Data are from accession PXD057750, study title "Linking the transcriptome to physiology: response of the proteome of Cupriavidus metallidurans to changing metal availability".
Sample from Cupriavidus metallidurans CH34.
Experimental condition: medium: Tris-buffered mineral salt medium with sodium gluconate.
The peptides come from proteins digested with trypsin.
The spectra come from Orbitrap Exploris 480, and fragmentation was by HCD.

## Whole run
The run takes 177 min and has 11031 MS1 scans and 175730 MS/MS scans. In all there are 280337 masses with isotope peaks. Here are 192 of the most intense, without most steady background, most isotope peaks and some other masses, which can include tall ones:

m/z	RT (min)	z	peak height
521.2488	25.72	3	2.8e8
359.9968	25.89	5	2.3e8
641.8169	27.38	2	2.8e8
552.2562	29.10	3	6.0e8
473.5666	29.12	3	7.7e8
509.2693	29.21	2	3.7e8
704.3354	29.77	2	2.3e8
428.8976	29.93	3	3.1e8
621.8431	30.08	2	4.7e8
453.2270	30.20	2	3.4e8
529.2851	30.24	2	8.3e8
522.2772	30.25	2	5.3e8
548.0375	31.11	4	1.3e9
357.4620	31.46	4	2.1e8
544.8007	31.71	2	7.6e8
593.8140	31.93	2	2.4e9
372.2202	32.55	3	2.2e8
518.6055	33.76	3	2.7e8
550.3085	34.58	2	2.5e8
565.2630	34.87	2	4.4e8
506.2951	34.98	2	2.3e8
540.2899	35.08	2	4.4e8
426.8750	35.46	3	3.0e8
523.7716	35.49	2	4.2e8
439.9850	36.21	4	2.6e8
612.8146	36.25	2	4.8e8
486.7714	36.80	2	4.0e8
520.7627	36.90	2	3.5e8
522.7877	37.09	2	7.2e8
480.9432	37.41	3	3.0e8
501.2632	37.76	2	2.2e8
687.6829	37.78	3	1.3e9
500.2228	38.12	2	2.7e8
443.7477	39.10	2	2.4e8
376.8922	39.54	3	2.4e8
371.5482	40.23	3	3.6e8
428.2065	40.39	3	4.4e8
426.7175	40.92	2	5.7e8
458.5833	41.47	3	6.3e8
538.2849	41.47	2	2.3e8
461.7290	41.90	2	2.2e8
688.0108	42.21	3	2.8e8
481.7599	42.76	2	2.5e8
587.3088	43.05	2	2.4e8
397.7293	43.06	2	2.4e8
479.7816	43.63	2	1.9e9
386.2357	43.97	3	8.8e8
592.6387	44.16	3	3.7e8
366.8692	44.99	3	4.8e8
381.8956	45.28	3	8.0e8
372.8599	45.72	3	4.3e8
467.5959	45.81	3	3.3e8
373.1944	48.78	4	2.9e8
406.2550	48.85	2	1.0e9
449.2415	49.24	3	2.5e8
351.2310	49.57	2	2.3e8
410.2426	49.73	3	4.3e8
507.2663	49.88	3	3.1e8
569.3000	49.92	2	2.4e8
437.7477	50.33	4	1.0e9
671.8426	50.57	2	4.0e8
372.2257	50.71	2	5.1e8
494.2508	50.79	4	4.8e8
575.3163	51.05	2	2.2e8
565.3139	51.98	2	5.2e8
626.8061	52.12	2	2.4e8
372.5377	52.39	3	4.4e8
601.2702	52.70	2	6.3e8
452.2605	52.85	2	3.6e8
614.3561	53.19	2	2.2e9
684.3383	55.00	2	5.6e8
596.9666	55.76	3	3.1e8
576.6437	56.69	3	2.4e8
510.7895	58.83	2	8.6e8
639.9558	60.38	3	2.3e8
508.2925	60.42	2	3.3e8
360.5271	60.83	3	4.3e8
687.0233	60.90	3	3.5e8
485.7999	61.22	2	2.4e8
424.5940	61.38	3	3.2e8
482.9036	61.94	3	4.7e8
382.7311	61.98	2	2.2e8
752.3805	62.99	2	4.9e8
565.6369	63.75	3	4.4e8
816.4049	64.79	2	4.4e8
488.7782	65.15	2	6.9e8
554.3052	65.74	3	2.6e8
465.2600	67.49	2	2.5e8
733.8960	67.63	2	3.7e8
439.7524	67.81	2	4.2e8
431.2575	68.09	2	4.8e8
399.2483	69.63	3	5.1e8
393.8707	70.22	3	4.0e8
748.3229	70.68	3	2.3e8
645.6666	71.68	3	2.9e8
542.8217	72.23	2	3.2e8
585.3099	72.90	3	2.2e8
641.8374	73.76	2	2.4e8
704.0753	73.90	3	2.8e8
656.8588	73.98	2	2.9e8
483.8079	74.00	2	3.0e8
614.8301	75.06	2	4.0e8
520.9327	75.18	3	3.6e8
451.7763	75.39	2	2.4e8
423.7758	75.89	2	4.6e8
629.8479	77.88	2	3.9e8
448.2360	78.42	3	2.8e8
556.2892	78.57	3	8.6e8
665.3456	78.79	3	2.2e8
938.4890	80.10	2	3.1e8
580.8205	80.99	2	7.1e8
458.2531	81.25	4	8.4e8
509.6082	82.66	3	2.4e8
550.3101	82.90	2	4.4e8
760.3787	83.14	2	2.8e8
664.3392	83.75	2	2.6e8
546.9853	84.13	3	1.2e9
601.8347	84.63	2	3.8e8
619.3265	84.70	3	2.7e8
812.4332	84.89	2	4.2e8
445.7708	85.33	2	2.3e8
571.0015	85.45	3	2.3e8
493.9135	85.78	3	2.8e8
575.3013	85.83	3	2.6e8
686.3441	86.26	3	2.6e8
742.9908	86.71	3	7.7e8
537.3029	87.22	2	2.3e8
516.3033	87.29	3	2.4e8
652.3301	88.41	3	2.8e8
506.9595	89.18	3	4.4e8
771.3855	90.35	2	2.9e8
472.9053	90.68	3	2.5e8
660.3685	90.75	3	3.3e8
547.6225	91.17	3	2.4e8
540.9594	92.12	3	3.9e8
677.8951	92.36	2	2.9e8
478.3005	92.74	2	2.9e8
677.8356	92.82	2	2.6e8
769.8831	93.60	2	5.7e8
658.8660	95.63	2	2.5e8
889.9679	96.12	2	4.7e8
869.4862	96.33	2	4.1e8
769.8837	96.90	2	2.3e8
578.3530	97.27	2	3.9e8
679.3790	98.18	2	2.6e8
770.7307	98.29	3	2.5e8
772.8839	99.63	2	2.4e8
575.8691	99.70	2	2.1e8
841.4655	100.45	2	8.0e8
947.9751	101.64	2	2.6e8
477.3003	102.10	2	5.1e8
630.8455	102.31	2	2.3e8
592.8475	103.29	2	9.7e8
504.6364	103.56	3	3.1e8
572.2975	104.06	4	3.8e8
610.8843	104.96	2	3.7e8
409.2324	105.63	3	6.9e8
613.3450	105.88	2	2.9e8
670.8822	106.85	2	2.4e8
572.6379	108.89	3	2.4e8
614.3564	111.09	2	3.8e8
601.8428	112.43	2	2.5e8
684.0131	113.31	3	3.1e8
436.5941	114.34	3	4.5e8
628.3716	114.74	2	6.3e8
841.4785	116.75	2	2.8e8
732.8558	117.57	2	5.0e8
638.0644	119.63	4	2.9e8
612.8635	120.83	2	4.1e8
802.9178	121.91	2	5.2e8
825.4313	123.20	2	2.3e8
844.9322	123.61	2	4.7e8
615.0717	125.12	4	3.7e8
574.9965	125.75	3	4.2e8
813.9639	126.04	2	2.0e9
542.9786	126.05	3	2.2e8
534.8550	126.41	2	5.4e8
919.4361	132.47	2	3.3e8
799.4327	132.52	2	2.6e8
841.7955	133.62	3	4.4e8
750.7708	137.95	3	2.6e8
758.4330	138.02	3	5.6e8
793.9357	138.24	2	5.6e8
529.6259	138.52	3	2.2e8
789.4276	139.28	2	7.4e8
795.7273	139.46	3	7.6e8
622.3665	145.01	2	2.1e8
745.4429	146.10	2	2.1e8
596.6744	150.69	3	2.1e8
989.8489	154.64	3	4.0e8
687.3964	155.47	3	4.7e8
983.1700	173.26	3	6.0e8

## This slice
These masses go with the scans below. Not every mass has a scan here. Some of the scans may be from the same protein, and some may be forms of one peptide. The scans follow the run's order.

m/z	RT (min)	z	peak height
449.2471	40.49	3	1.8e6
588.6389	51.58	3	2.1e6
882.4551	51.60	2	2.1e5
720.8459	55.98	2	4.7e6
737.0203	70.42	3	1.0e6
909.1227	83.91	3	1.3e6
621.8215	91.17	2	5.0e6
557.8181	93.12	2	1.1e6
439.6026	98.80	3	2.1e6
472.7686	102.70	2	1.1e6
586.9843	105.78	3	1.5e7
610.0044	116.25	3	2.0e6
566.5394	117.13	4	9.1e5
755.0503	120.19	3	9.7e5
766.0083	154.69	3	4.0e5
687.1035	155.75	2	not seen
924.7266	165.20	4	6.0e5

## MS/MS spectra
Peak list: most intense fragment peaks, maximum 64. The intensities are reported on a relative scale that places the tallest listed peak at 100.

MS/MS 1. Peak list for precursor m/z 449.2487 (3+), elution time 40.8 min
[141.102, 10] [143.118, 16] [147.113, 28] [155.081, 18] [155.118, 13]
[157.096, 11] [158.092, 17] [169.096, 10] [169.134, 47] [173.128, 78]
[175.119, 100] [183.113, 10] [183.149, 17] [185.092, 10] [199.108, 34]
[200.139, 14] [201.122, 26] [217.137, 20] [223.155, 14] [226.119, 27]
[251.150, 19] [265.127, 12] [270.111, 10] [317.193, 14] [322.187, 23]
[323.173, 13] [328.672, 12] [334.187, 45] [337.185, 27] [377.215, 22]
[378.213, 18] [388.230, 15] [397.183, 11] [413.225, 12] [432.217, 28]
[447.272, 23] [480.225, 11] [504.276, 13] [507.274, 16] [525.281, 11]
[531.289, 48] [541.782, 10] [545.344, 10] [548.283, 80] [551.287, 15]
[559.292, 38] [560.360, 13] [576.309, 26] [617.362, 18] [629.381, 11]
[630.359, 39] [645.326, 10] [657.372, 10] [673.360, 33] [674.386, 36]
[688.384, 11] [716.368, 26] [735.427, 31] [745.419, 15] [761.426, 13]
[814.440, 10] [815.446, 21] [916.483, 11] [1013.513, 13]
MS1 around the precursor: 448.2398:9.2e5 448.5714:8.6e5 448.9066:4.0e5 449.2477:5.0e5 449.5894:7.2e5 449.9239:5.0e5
Possible sequences:
#1 RIYDPAVVQER (60%)
Source protein: Plasmid partition protein (parB, Q1LAZ7), if the peptide is right
Explained peaks: y(1)-NH3 at 158.092 | y(1) at 175.119 | b(5)++ at 323.173 | y(3) at 432.217 | y(4) at 531.289 | b(4) at 548.283 | y(5) at 630.359 | b(5) at 645.326 | b(6) at 716.368 | b(7) at 815.446

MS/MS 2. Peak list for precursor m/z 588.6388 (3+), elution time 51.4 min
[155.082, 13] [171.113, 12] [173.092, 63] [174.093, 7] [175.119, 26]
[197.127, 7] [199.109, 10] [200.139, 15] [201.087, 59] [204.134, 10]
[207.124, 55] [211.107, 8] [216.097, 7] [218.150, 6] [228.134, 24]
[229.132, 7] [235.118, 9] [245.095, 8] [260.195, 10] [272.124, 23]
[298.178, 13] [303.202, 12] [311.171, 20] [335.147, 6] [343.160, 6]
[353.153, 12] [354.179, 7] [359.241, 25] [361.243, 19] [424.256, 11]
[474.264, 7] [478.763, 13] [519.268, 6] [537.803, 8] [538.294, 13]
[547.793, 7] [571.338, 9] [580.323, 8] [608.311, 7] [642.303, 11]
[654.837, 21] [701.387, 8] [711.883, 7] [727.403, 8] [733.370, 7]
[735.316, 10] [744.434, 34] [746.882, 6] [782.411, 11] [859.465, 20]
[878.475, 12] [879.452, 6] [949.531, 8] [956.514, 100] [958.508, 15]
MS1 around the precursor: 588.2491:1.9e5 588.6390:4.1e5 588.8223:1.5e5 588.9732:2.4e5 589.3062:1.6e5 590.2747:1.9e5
Possible sequences:
#1 AEAAISQHPN[Deamidated]GLLQSAR (99%)
Source protein: Plasmid partition protein (parB, Q1LAZ7)
Explained peaks: int GL at 171.113 | a(2) at 173.092 | a(2) 13C at 174.093 | y(1) at 175.119 | b(2) at 201.087 | int HP-CO at 207.124 | int SQ at 216.097 | y(2)-NH3 at 229.132 | int HP at 235.118 | b(3) at 272.124 | b(4) at 343.160 | y(9)++ at 478.763 | y(12)++ at 654.837 | y(7)-NH3 at 727.403 | y(7) at 744.434 | y(15)++ at 782.411 | y(8) at 859.465 | y(9) at 956.514

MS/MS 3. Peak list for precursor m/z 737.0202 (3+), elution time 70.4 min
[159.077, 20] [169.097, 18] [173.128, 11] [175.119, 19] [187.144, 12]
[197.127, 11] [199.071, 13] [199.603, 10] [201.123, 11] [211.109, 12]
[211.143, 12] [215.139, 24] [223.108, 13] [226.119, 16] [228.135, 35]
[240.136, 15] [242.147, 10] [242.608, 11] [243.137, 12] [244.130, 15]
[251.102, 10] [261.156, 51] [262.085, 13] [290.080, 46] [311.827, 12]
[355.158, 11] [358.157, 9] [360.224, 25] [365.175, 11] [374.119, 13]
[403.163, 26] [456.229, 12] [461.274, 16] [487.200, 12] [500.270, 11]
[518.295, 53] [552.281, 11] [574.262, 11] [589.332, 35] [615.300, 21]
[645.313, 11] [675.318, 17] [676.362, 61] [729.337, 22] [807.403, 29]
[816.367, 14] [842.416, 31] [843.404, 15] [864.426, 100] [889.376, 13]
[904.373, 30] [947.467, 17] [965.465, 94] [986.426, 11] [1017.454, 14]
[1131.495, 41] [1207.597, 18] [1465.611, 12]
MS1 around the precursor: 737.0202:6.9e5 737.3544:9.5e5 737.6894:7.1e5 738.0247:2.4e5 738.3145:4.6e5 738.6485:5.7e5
Possible sequences:
#1 VQKEDEIC[Carbamidomethyl]ELTGMSAGTVNK (99%)
Source protein: Plasmid partition protein (parB, Q1LAZ7)
Explained peaks: int TG at 159.077 | int TV-CO at 173.128 | int LT-CO at 187.144 | int LT-H2O at 197.127 | int TV at 201.123 | b(2)-NH3 at 211.109 | int LT at 215.139 | b(2) at 228.135 | b(4)++ at 243.137 | y(2)-NH3 at 244.130 | y(2) at 261.156 | int C[Carbamidomethyl]E-CO at 262.085 | int C[Carbamidomethyl]E at 290.080 | y(3) at 360.224 | b(6)++ at 365.175 | int EDE at 374.119 | int EIC[Carbamidomethyl] at 403.163 | y(4) at 461.274 | int EDEI at 487.200 | y(5) at 518.295 | y(6) at 589.332 | y(13)-H2O++ at 675.318 | y(7) at 676.362 | b(6) at 729.337 | y(8) at 807.403 | b(7) at 842.416 | y(9) at 864.426 | y(10)-H2O at 947.467 | y(10) at 965.465 | b(9) at 1131.495 | y(12) at 1207.597

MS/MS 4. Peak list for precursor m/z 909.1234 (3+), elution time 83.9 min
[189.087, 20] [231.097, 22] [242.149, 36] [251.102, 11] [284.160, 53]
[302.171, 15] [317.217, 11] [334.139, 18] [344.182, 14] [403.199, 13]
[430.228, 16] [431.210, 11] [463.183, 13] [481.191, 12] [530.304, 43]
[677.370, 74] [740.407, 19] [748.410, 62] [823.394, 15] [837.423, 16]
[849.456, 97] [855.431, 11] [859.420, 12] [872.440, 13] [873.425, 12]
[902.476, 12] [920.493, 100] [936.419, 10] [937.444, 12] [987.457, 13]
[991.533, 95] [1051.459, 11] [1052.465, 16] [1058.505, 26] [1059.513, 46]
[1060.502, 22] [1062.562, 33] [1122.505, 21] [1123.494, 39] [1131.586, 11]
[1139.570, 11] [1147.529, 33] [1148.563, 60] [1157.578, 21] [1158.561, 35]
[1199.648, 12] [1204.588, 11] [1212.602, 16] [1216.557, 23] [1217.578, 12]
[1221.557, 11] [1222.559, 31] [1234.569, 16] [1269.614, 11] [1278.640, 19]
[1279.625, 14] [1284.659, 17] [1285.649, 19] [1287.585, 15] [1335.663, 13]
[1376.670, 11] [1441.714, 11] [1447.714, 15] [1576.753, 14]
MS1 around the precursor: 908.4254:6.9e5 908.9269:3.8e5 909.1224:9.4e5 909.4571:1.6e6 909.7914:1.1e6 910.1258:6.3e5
Possible sequences:
#1 STIQPGRPSGTTTYESAAATAFGQAVR (99%)
Source protein: HTH-type transcriptional regulator yazB (Modular protein) (Rmet_2401, Q1LKP8)
Explained peaks: b(2) at 189.087 | int IQ at 242.149 | b(3)-H2O at 284.160 | b(3) at 302.171 | b(4) at 430.228 | int TYES at 481.191 | y(5) at 530.304 | y(6) at 677.370 | b(7) at 740.407 | y(7) at 748.410 | b(16)-H2O++ at 823.394 | y(8) at 849.456 | y(9)-H2O at 902.476 | y(9) at 920.493 | y(10) at 991.533 | y(11) at 1062.562 | y(12)-H2O at 1131.586 | y(23)-H2O++ at 1139.570 | y(23)++ at 1148.563 | y(24)++ at 1212.602 | b(25)-H2O++ at 1217.578 | y(13) at 1278.640 | b(13) at 1284.659 | y(14) at 1441.714 | b(14) at 1447.714 | b(15) at 1576.753

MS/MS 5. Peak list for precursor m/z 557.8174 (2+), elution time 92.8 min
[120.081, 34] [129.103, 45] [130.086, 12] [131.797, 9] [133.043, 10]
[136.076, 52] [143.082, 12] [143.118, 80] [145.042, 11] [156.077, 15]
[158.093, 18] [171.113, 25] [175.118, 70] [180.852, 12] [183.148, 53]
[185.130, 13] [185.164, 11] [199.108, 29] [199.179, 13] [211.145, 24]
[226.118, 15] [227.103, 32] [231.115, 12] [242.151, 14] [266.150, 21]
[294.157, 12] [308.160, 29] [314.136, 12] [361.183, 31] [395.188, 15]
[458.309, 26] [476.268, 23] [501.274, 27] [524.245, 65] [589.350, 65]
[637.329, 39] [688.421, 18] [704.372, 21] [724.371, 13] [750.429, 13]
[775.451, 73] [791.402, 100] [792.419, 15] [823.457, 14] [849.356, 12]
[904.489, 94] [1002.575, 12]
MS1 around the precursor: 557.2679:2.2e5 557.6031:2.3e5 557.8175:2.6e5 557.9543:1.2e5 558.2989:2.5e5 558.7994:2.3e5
Possible sequences:
#1 LPESVLAVMR (99%)
Source protein: Plasmid partition protein (parB, Q1LAZ7)
Explained peaks: y(1)-NH3 at 158.093 | y(1) at 175.118 | a(2) at 183.148 | b(2) at 211.145 | int PES at 314.136 | y(4) at 476.268 | y(9)++ at 501.274 | y(5) at 589.350 | y(6) at 688.421 | y(7) at 775.451 | y(8) at 904.489

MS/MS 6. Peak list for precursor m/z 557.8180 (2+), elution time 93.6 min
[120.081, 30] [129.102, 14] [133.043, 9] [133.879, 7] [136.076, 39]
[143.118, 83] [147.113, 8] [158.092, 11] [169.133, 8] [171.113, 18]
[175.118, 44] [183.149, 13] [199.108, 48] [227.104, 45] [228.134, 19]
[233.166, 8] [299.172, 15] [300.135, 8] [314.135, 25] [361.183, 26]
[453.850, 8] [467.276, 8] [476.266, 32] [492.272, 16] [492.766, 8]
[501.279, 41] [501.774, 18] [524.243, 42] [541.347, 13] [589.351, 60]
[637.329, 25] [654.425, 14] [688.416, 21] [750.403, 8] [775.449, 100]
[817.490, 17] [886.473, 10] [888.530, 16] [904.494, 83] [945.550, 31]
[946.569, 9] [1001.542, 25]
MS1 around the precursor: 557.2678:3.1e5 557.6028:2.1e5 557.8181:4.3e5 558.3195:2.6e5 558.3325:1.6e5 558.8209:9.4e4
The same precursor as scan 5. The peaks in common include that scan's y(1), y(4), y(5), y(6), y(7), y(8) and y(9)++.
Possible sequences:
#1 LPESVLAVMR (99%)
Source protein: Plasmid partition protein (parB, Q1LAZ7)
Explained peaks: int AV-CO at 143.118 | y(1)-NH3 at 158.092 | int AV at 171.113 | y(1) at 175.118 | a(2) at 183.149 | int PE-CO at 199.108 | int PE at 227.104 | int PES at 314.135 | y(4) at 476.266 | y(9)-H2O++ at 492.272 | y(9)-NH3++ at 492.766 | y(9)++ at 501.279 | y(5) at 589.351 | y(6) at 688.416 | y(7) at 775.449 | y(8)-H2O at 886.473 | y(8) at 904.494 | y(9) at 1001.542

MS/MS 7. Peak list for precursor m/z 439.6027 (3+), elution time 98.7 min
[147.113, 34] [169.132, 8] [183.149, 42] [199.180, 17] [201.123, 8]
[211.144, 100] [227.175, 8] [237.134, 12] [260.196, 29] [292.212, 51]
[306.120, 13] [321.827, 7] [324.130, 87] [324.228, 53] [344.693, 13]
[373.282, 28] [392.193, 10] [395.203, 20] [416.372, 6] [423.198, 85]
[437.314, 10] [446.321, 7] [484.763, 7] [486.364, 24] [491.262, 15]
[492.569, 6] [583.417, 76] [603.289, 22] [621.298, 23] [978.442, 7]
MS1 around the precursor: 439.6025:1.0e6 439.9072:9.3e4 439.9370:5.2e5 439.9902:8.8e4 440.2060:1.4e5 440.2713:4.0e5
Possible sequences:
#1 GEHVPTLPLILK (99%)
Source protein: HTH-type transcriptional regulator yazB (Modular protein) (Rmet_2401, Q1LKP8)
Explained peaks: y(1) at 147.113 | int LP-CO at 183.149 | int LI-CO at 199.180 | int LP at 211.144 | int LI at 227.175 | int HV at 237.134 | y(2) at 260.196 | y(5)++ at 292.212 | b(3)-H2O at 306.120 | b(3) at 324.130 | int LPL at 324.228 | y(3) at 373.282 | a(4) at 395.203 | b(4) at 423.198 | int LPLI at 437.314 | y(4) at 486.364 | y(5) at 583.417 | b(6)-H2O at 603.289 | b(6) at 621.298

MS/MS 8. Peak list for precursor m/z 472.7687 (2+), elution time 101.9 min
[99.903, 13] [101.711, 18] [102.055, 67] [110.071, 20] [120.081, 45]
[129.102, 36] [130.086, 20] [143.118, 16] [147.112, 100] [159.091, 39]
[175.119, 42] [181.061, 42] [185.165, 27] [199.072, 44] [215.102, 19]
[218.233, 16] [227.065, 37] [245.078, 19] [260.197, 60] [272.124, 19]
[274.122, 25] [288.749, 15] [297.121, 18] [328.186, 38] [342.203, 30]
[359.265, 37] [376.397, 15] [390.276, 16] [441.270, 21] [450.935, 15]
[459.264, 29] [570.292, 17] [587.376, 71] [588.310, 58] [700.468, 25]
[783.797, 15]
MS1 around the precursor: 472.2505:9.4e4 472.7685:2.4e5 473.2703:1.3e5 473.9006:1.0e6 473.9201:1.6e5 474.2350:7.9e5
Possible sequences:
#1 EDLLDVLK (98%)
Source protein: Plasmid partition protein (parB, Q1LAZ7)
Explained peaks: a(1) at 102.055 | y(1)-H2O at 129.102 | y(1)-NH3 at 130.086 | y(1) at 147.112 | b(2)-H2O at 227.065 | b(2) at 245.078 | y(2) at 260.197 | int LDV at 328.186 | int DLL at 342.203 | y(3) at 359.265 | int LLDV at 441.270 | y(5) at 587.376 | y(6) at 700.468

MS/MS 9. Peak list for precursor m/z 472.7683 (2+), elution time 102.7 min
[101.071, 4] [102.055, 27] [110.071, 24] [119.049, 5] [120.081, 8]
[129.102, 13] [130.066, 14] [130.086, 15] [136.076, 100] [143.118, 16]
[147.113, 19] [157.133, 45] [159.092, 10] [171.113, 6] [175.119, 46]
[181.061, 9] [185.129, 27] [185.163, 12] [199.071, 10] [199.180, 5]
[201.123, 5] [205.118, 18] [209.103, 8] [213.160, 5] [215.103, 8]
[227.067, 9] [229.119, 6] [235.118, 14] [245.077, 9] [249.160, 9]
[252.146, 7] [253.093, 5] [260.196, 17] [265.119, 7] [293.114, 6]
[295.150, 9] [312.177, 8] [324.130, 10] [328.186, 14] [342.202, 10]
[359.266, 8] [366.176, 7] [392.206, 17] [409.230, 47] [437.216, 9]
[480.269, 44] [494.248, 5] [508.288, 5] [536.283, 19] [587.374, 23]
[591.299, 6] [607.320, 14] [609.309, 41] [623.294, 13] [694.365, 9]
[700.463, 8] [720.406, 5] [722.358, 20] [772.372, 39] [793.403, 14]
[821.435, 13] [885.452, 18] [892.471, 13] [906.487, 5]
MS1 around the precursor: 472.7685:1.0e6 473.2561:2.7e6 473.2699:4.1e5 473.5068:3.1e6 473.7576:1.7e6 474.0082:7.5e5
Same precursor as scan 8. Shared peaks include scan 8's b(2), y(1), y(2), y(3), y(5) and y(6).
Possible sequences:
#1 EDLLDVLK (90%)
Source protein: Plasmid partition protein (parB, Q1LAZ7)
Explained peaks: a(1) at 102.055 | y(1)-H2O at 129.102 | y(1)-NH3 at 130.086 | y(1) at 147.113 | b(2)-H2O at 227.067 | b(2) at 245.077 | y(2) at 260.196 | y(3) at 359.266 | y(5) at 587.374 | y(6) at 700.463
Likely also present: LAVLDHAWVLYEAPHR (4+, m/z 473.26): y(1) at 175.119 | b(2) at 185.129 | y(2) at 312.177 | y(3) at 409.230 | y(4) at 480.269 | y(5) at 609.309 | b(7) at 720.406 | y(6) at 772.372 | y(7) at 885.452 | b(8) at 906.487

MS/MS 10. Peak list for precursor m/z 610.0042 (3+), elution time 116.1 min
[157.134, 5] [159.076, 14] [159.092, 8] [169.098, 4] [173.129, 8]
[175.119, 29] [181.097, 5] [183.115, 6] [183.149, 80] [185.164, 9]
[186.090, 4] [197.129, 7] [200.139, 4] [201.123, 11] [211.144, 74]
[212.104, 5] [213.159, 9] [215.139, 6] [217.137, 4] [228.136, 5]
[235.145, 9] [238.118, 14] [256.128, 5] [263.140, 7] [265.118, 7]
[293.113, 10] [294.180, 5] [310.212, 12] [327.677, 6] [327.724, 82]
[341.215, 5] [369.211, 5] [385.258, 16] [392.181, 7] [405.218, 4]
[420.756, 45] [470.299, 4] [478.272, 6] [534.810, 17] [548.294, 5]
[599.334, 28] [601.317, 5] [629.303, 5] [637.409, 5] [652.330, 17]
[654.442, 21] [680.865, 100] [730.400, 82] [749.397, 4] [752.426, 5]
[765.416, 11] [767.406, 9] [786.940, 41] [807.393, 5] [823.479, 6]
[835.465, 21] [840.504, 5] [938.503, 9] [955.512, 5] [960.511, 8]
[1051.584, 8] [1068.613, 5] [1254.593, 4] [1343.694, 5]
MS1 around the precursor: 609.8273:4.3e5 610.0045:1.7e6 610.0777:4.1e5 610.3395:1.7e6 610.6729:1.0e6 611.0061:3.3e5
Possible sequences:
#1 GTPLVYELDADLRPLR (99%)
Source protein: 2,3-bisphosphoglycerate-dependent phosphoglycerate mutase (gpmA, Q1LRT9)
Explained peaks: b(2) at 159.076 | y(1) at 175.119 | int PL-CO at 183.149 | int LV-CO at 185.164 | int PL at 211.144 | int LV at 213.159 | a(3) at 228.136 | int VY-CO at 235.145 | b(3)-H2O at 238.118 | b(3) at 256.128 | int VY at 263.140 | int YE-CO at 265.118 | int YE at 293.113 | int PLV at 310.212 | y(5)++ at 327.724 | b(4) at 369.211 | y(3) at 385.258 | int VYE at 392.181 | y(7)++ at 420.756 | y(8)++ at 478.272 | y(9)++ at 534.810 | y(10)++ at 599.334 | y(5)-NH3 at 637.409 | y(5) at 654.442 | y(11)++ at 680.865 | y(12)++ at 730.400 | y(13)++ at 786.940 | y(7)-NH3 at 823.479 | y(14)++ at 835.465 | y(7) at 840.504 | y(8)-NH3 at 938.503 | y(9)-NH3 at 1051.584 | y(9) at 1068.613 | y(11)-NH3 at 1343.694

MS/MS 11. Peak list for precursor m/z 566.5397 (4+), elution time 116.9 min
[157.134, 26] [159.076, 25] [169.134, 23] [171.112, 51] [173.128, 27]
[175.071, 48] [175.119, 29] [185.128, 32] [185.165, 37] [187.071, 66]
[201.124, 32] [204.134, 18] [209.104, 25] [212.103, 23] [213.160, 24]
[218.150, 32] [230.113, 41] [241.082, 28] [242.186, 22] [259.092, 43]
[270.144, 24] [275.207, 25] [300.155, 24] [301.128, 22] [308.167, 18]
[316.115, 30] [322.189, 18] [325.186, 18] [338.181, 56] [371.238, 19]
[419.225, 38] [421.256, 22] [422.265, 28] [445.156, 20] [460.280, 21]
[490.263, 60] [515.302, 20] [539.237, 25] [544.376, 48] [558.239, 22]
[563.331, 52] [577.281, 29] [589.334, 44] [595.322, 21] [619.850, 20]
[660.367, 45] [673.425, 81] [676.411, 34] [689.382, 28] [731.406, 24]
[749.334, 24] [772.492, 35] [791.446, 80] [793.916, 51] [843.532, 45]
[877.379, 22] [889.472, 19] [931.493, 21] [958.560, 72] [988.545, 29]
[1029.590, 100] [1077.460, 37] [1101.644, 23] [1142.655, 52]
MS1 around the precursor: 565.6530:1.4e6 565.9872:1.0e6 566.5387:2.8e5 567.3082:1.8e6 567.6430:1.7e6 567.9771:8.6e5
Possible sequences:
#1 HYYLGDQEAIAASLAAVASQGK (99%)
Source protein: 2,3-bisphosphoglycerate-dependent phosphoglycerate mutase (gpmA, Q1LRT9)
Explained peaks: y(2) at 204.134 | b(2) at 301.128 | y(4) at 419.225 | y(5) at 490.263 | b(9)++ at 539.237 | b(4) at 577.281 | y(6) at 589.334 | y(7) at 660.367 | y(8) at 731.406 | b(6) at 749.334 | b(7) at 877.379 | b(9) at 1077.460
Likely also present: IGEEELADAVEGVLKK (3+, m/z 567.31): b(2) at 171.112 | y(2) at 275.207 | b(3) at 300.155 | b(5) at 558.239 | y(6) at 673.425 | y(7) at 772.492 | y(8) at 843.532 | y(9) at 958.560 | y(10) at 1029.590

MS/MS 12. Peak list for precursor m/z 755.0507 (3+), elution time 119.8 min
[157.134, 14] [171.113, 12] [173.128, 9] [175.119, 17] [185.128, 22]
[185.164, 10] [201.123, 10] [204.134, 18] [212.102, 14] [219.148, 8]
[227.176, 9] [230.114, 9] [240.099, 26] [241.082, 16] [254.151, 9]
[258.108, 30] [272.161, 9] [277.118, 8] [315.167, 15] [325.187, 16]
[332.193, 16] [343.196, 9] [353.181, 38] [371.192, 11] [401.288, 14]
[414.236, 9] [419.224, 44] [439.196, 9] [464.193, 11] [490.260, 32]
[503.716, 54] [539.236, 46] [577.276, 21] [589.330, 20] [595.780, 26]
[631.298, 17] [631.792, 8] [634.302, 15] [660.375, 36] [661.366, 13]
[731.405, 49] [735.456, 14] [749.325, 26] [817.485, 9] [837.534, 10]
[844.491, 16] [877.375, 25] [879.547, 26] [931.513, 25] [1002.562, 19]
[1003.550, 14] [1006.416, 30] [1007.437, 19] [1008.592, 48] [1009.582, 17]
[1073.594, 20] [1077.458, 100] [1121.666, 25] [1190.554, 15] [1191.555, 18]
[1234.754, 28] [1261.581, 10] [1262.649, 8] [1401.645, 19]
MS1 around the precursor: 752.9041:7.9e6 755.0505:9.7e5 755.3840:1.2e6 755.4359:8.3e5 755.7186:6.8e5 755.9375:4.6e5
The same neutral mass as scan 11, at another charge, but 3 min later. Shared peaks include that scan's b(9), b(9)++, y(2), y(4), y(5), y(6), y(7) and y(8).
Possible sequences:
#1 HYYLGDQEAIAASLAAVASQGK (99%)
Source protein: 2,3-bisphosphoglycerate-dependent phosphoglycerate mutase (gpmA, Q1LRT9)
Explained peaks: int AI-CO at 157.134 | int LG at 171.113 | int SL-CO at 173.128 | int AI at 185.128 | int SL at 201.123 | y(2) at 204.134 | int AAS-H2O at 212.102 | int AAS at 230.114 | int QE-H2O at 240.099 | int ASL-H2O at 254.151 | int QE at 258.108 | int ASL at 272.161 | y(3)-NH3 at 315.167 | y(3) at 332.193 | int IAAS at 343.196 | y(9)-NH3++ at 414.236 | y(4) at 419.224 | b(7)++ at 439.196 | b(3) at 464.193 | y(5) at 490.260 | b(8)++ at 503.716 | b(9)++ at 539.236 | b(4) at 577.276 | y(6) at 589.330 | b(10)++ at 595.780 | b(11)++ at 631.298 | b(5) at 634.302 | y(7) at 660.375 | y(8) at 731.405 | b(6) at 749.325 | y(9) at 844.491 | b(7) at 877.375 | y(10) at 931.513 | y(11) at 1002.562 | b(8) at 1006.416 | y(12) at 1073.594 | b(9) at 1077.458 | b(10) at 1190.554 | b(10) 13C at 1191.555 | b(11) at 1261.581 | b(13)-H2O at 1401.645

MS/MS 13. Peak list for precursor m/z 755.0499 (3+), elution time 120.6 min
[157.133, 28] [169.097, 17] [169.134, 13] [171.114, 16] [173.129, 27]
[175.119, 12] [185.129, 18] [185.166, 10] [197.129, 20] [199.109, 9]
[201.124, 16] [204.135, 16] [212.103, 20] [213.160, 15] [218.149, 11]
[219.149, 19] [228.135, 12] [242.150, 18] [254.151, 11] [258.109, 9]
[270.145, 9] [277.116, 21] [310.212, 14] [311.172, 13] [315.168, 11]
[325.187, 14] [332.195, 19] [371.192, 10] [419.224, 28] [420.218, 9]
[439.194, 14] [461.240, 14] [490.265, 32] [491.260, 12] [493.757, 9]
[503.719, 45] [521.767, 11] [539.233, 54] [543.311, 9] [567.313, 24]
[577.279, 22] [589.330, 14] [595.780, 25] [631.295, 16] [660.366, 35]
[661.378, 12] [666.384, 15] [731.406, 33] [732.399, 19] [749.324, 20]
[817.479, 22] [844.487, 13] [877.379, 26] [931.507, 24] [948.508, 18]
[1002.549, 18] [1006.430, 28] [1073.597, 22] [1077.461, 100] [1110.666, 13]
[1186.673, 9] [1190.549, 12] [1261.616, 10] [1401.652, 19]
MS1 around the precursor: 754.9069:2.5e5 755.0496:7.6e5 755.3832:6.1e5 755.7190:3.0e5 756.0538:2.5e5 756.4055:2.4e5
The same neutral mass as scan 11, at another charge, but 4 min later. Recurring here: that scan's b(9), b(9)++, y(2), y(4), y(5), y(6), y(7) and y(8).
Possible sequences:
#1 HYYLGDQEAIAASLAAVASQGK (99%)
Source protein: 2,3-bisphosphoglycerate-dependent phosphoglycerate mutase (gpmA, Q1LRT9)
Explained peaks: int AI-CO at 157.133 | int LG at 171.114 | int SL-CO at 173.129 | int AI at 185.129 | int SL at 201.124 | y(2) at 204.135 | int AAV at 242.150 | int QE at 258.109 | y(3)-NH3 at 315.168 | y(3) at 332.195 | y(4) at 419.224 | b(7)++ at 439.194 | y(5) at 490.265 | b(8)++ at 503.719 | b(9)++ at 539.233 | b(4) at 577.279 | y(6) at 589.330 | b(10)++ at 595.780 | b(11)++ at 631.295 | y(7) at 660.366 | y(8) at 731.406 | b(6) at 749.324 | y(9) at 844.487 | b(7) at 877.379 | y(10) at 931.507 | y(11) at 1002.549 | b(8) at 1006.430 | y(12) at 1073.597 | b(9) at 1077.461 | y(13) at 1186.673 | b(10) at 1190.549 | b(13)-H2O at 1401.652

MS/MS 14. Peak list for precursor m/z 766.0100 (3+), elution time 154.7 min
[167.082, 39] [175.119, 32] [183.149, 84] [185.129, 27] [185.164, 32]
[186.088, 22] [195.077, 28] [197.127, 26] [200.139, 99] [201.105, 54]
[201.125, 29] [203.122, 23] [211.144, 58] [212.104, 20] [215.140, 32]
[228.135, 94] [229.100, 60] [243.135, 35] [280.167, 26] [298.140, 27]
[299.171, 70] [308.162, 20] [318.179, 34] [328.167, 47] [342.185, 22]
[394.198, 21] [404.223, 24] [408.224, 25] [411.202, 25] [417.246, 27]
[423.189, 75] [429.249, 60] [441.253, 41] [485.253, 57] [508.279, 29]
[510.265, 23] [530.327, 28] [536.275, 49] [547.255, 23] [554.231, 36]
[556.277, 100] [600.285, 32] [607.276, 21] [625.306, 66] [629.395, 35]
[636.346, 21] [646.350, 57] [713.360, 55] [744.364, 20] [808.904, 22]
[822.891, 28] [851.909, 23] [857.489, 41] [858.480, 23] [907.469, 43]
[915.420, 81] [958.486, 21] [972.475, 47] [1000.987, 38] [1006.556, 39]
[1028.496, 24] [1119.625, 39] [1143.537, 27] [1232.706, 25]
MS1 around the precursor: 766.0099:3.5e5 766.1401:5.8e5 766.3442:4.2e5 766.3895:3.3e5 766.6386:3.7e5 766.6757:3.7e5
Possible sequences:
#1 LEMEC[Carbamidomethyl]FIETDLSDLDFYR (90%)
Source protein: Plasmid partition protein (parB, Q1LAZ7)
Explained peaks: y(1) at 175.119 | a(2) at 215.140 | b(2) at 243.135 | y(3) at 485.253 | y(4) at 600.285 | y(5) at 713.360 | y(7) at 915.420 | y(8) at 1028.496 | y(9) at 1143.537

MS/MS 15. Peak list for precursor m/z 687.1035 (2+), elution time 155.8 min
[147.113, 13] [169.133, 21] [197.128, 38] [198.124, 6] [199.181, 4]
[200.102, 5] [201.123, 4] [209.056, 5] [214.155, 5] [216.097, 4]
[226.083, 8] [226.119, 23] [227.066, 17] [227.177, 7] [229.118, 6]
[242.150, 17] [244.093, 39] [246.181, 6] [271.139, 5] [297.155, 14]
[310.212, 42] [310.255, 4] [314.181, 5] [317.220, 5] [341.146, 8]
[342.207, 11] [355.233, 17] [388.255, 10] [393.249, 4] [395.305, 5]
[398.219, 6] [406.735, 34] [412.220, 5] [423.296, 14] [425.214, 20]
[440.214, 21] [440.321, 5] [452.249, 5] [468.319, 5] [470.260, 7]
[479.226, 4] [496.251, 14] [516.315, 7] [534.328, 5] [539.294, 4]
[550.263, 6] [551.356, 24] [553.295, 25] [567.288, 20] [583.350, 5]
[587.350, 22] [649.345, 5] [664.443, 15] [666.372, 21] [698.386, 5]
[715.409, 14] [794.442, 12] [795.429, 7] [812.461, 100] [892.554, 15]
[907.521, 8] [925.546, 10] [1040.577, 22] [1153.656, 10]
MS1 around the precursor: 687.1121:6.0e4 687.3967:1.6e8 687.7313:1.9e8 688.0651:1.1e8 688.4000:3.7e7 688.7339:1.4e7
Possible sequences: not identified
Seems to contain ions of: DQPVILQLLDLPQAQAAVK (3+, m/z 687.40): y(1) at 147.113 | b(2) at 244.093 | y(2) at 246.181 | y(3) at 317.220 | b(3) at 341.146 | y(4) at 388.255 | b(4) at 440.214 | y(5) at 516.315 | b(5) at 553.295 | y(6) at 587.350 | y(7) at 715.409 | b(7) at 794.442 | y(8) at 812.461 | b(8) at 907.521 | y(9) at 925.546 | y(10) at 1040.577 | y(11) at 1153.656

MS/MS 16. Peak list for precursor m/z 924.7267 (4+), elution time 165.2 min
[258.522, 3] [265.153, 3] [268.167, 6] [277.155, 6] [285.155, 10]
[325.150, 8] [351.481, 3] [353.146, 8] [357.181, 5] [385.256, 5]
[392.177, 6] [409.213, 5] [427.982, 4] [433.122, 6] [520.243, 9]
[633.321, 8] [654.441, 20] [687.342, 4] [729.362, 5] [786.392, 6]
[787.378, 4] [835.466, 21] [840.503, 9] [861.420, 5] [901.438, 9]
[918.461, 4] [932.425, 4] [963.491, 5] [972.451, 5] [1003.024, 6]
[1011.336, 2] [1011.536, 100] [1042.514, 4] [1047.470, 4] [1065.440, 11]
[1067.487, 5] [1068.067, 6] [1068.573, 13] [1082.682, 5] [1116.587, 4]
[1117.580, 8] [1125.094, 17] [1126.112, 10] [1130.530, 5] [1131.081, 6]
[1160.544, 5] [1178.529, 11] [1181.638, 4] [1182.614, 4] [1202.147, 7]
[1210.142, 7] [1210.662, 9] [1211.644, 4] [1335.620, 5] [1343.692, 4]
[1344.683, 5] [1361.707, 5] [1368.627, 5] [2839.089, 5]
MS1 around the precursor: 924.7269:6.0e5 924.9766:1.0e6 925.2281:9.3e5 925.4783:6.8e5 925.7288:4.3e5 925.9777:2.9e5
Possible sequences:
#1 YLDQISDDDIVGLNIPN[Ammonia-loss]GTPLVYELDADLRPLR (35%)
Source protein: 2,3-bisphosphoglycerate-dependent phosphoglycerate mutase (gpmA, Q1LRT9), if the peptide is right
Explained peaks: b(2) at 277.155 | int GLN at 285.155 | int PN[Ammonia-loss]GT at 353.146 | y(3) at 385.256 | b(3) at 392.177 | int SDDD at 433.122 | b(4) at 520.243 | b(5) at 633.321 | y(5) at 654.441 | y(14)++ at 835.466 | y(7) at 840.503 | y(18)-NH3++ at 1003.024 | y(18)++ at 1011.536 | b(9) at 1065.440 | y(19)++ at 1068.067 | y(19)++ 13C at 1068.573 | y(20)-NH3++ at 1116.587 | y(20)++ at 1125.094 | b(10) at 1178.529 | y(21)++ at 1181.638 | y(22)++ at 1210.142 | y(11)-NH3 at 1343.692

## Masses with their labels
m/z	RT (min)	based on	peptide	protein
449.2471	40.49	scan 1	RIYDPAVVQER (uncertain)	parB, if the peptide is right
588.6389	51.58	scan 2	AEAAISQHPN[Deamidated]GLLQSAR	parB
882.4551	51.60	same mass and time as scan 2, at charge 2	AEAAISQHPN[Deamidated]GLLQSAR	parB
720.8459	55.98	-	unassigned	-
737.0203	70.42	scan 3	VQKEDEIC[Carbamidomethyl]ELTGMSAGTVNK	parB
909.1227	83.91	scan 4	STIQPGRPSGTTTYESAAATAFGQAVR	HTH-type transcriptional regulator yazB (Modular protein) (Q1LKP8)
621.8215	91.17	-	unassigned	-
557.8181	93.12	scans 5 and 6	LPESVLAVMR	parB
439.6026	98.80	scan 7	GEHVPTLPLILK	HTH-type transcriptional regulator yazB (Modular protein) (Q1LKP8)
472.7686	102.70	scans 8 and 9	EDLLDVLK	parB
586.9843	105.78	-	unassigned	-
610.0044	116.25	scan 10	GTPLVYELDADLRPLR	gpmA
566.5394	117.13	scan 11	HYYLGDQEAIAASLAAVASQGK	gpmA
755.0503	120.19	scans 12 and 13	HYYLGDQEAIAASLAAVASQGK	gpmA
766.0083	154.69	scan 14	LEMEC[Carbamidomethyl]FIETDLSDLDFYR	parB
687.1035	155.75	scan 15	unassigned	-
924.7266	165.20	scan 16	YLDQISDDDIVGLNIPN[Ammonia-loss]GTPLVYELDADLRPLR (only a guess)	gpmA, if the peptide is right

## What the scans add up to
- Scans 2, 3, 5, 6, 8, 9 and 14: 5 peptides of Plasmid partition protein (parB, Q1LAZ7). These scans cover residues 32-48, 140-157, 187-206, 213-222 and 321-328 of its 338 residues. Scan 1 may belong here too.
- Scans 4 and 7: 2 peptides of HTH-type transcriptional regulator yazB (Modular protein) (Rmet_2401, Q1LKP8). These scans cover residues 4-30 and 60-71 of its 97 residues.
- Scans 10, 11, 12 and 13: 2 peptides of 2,3-bisphosphoglycerate-dependent phosphoglycerate mutase (gpmA, Q1LRT9). These scans cover residues 209-246 of its 248 residues. Scan 16 may belong here too.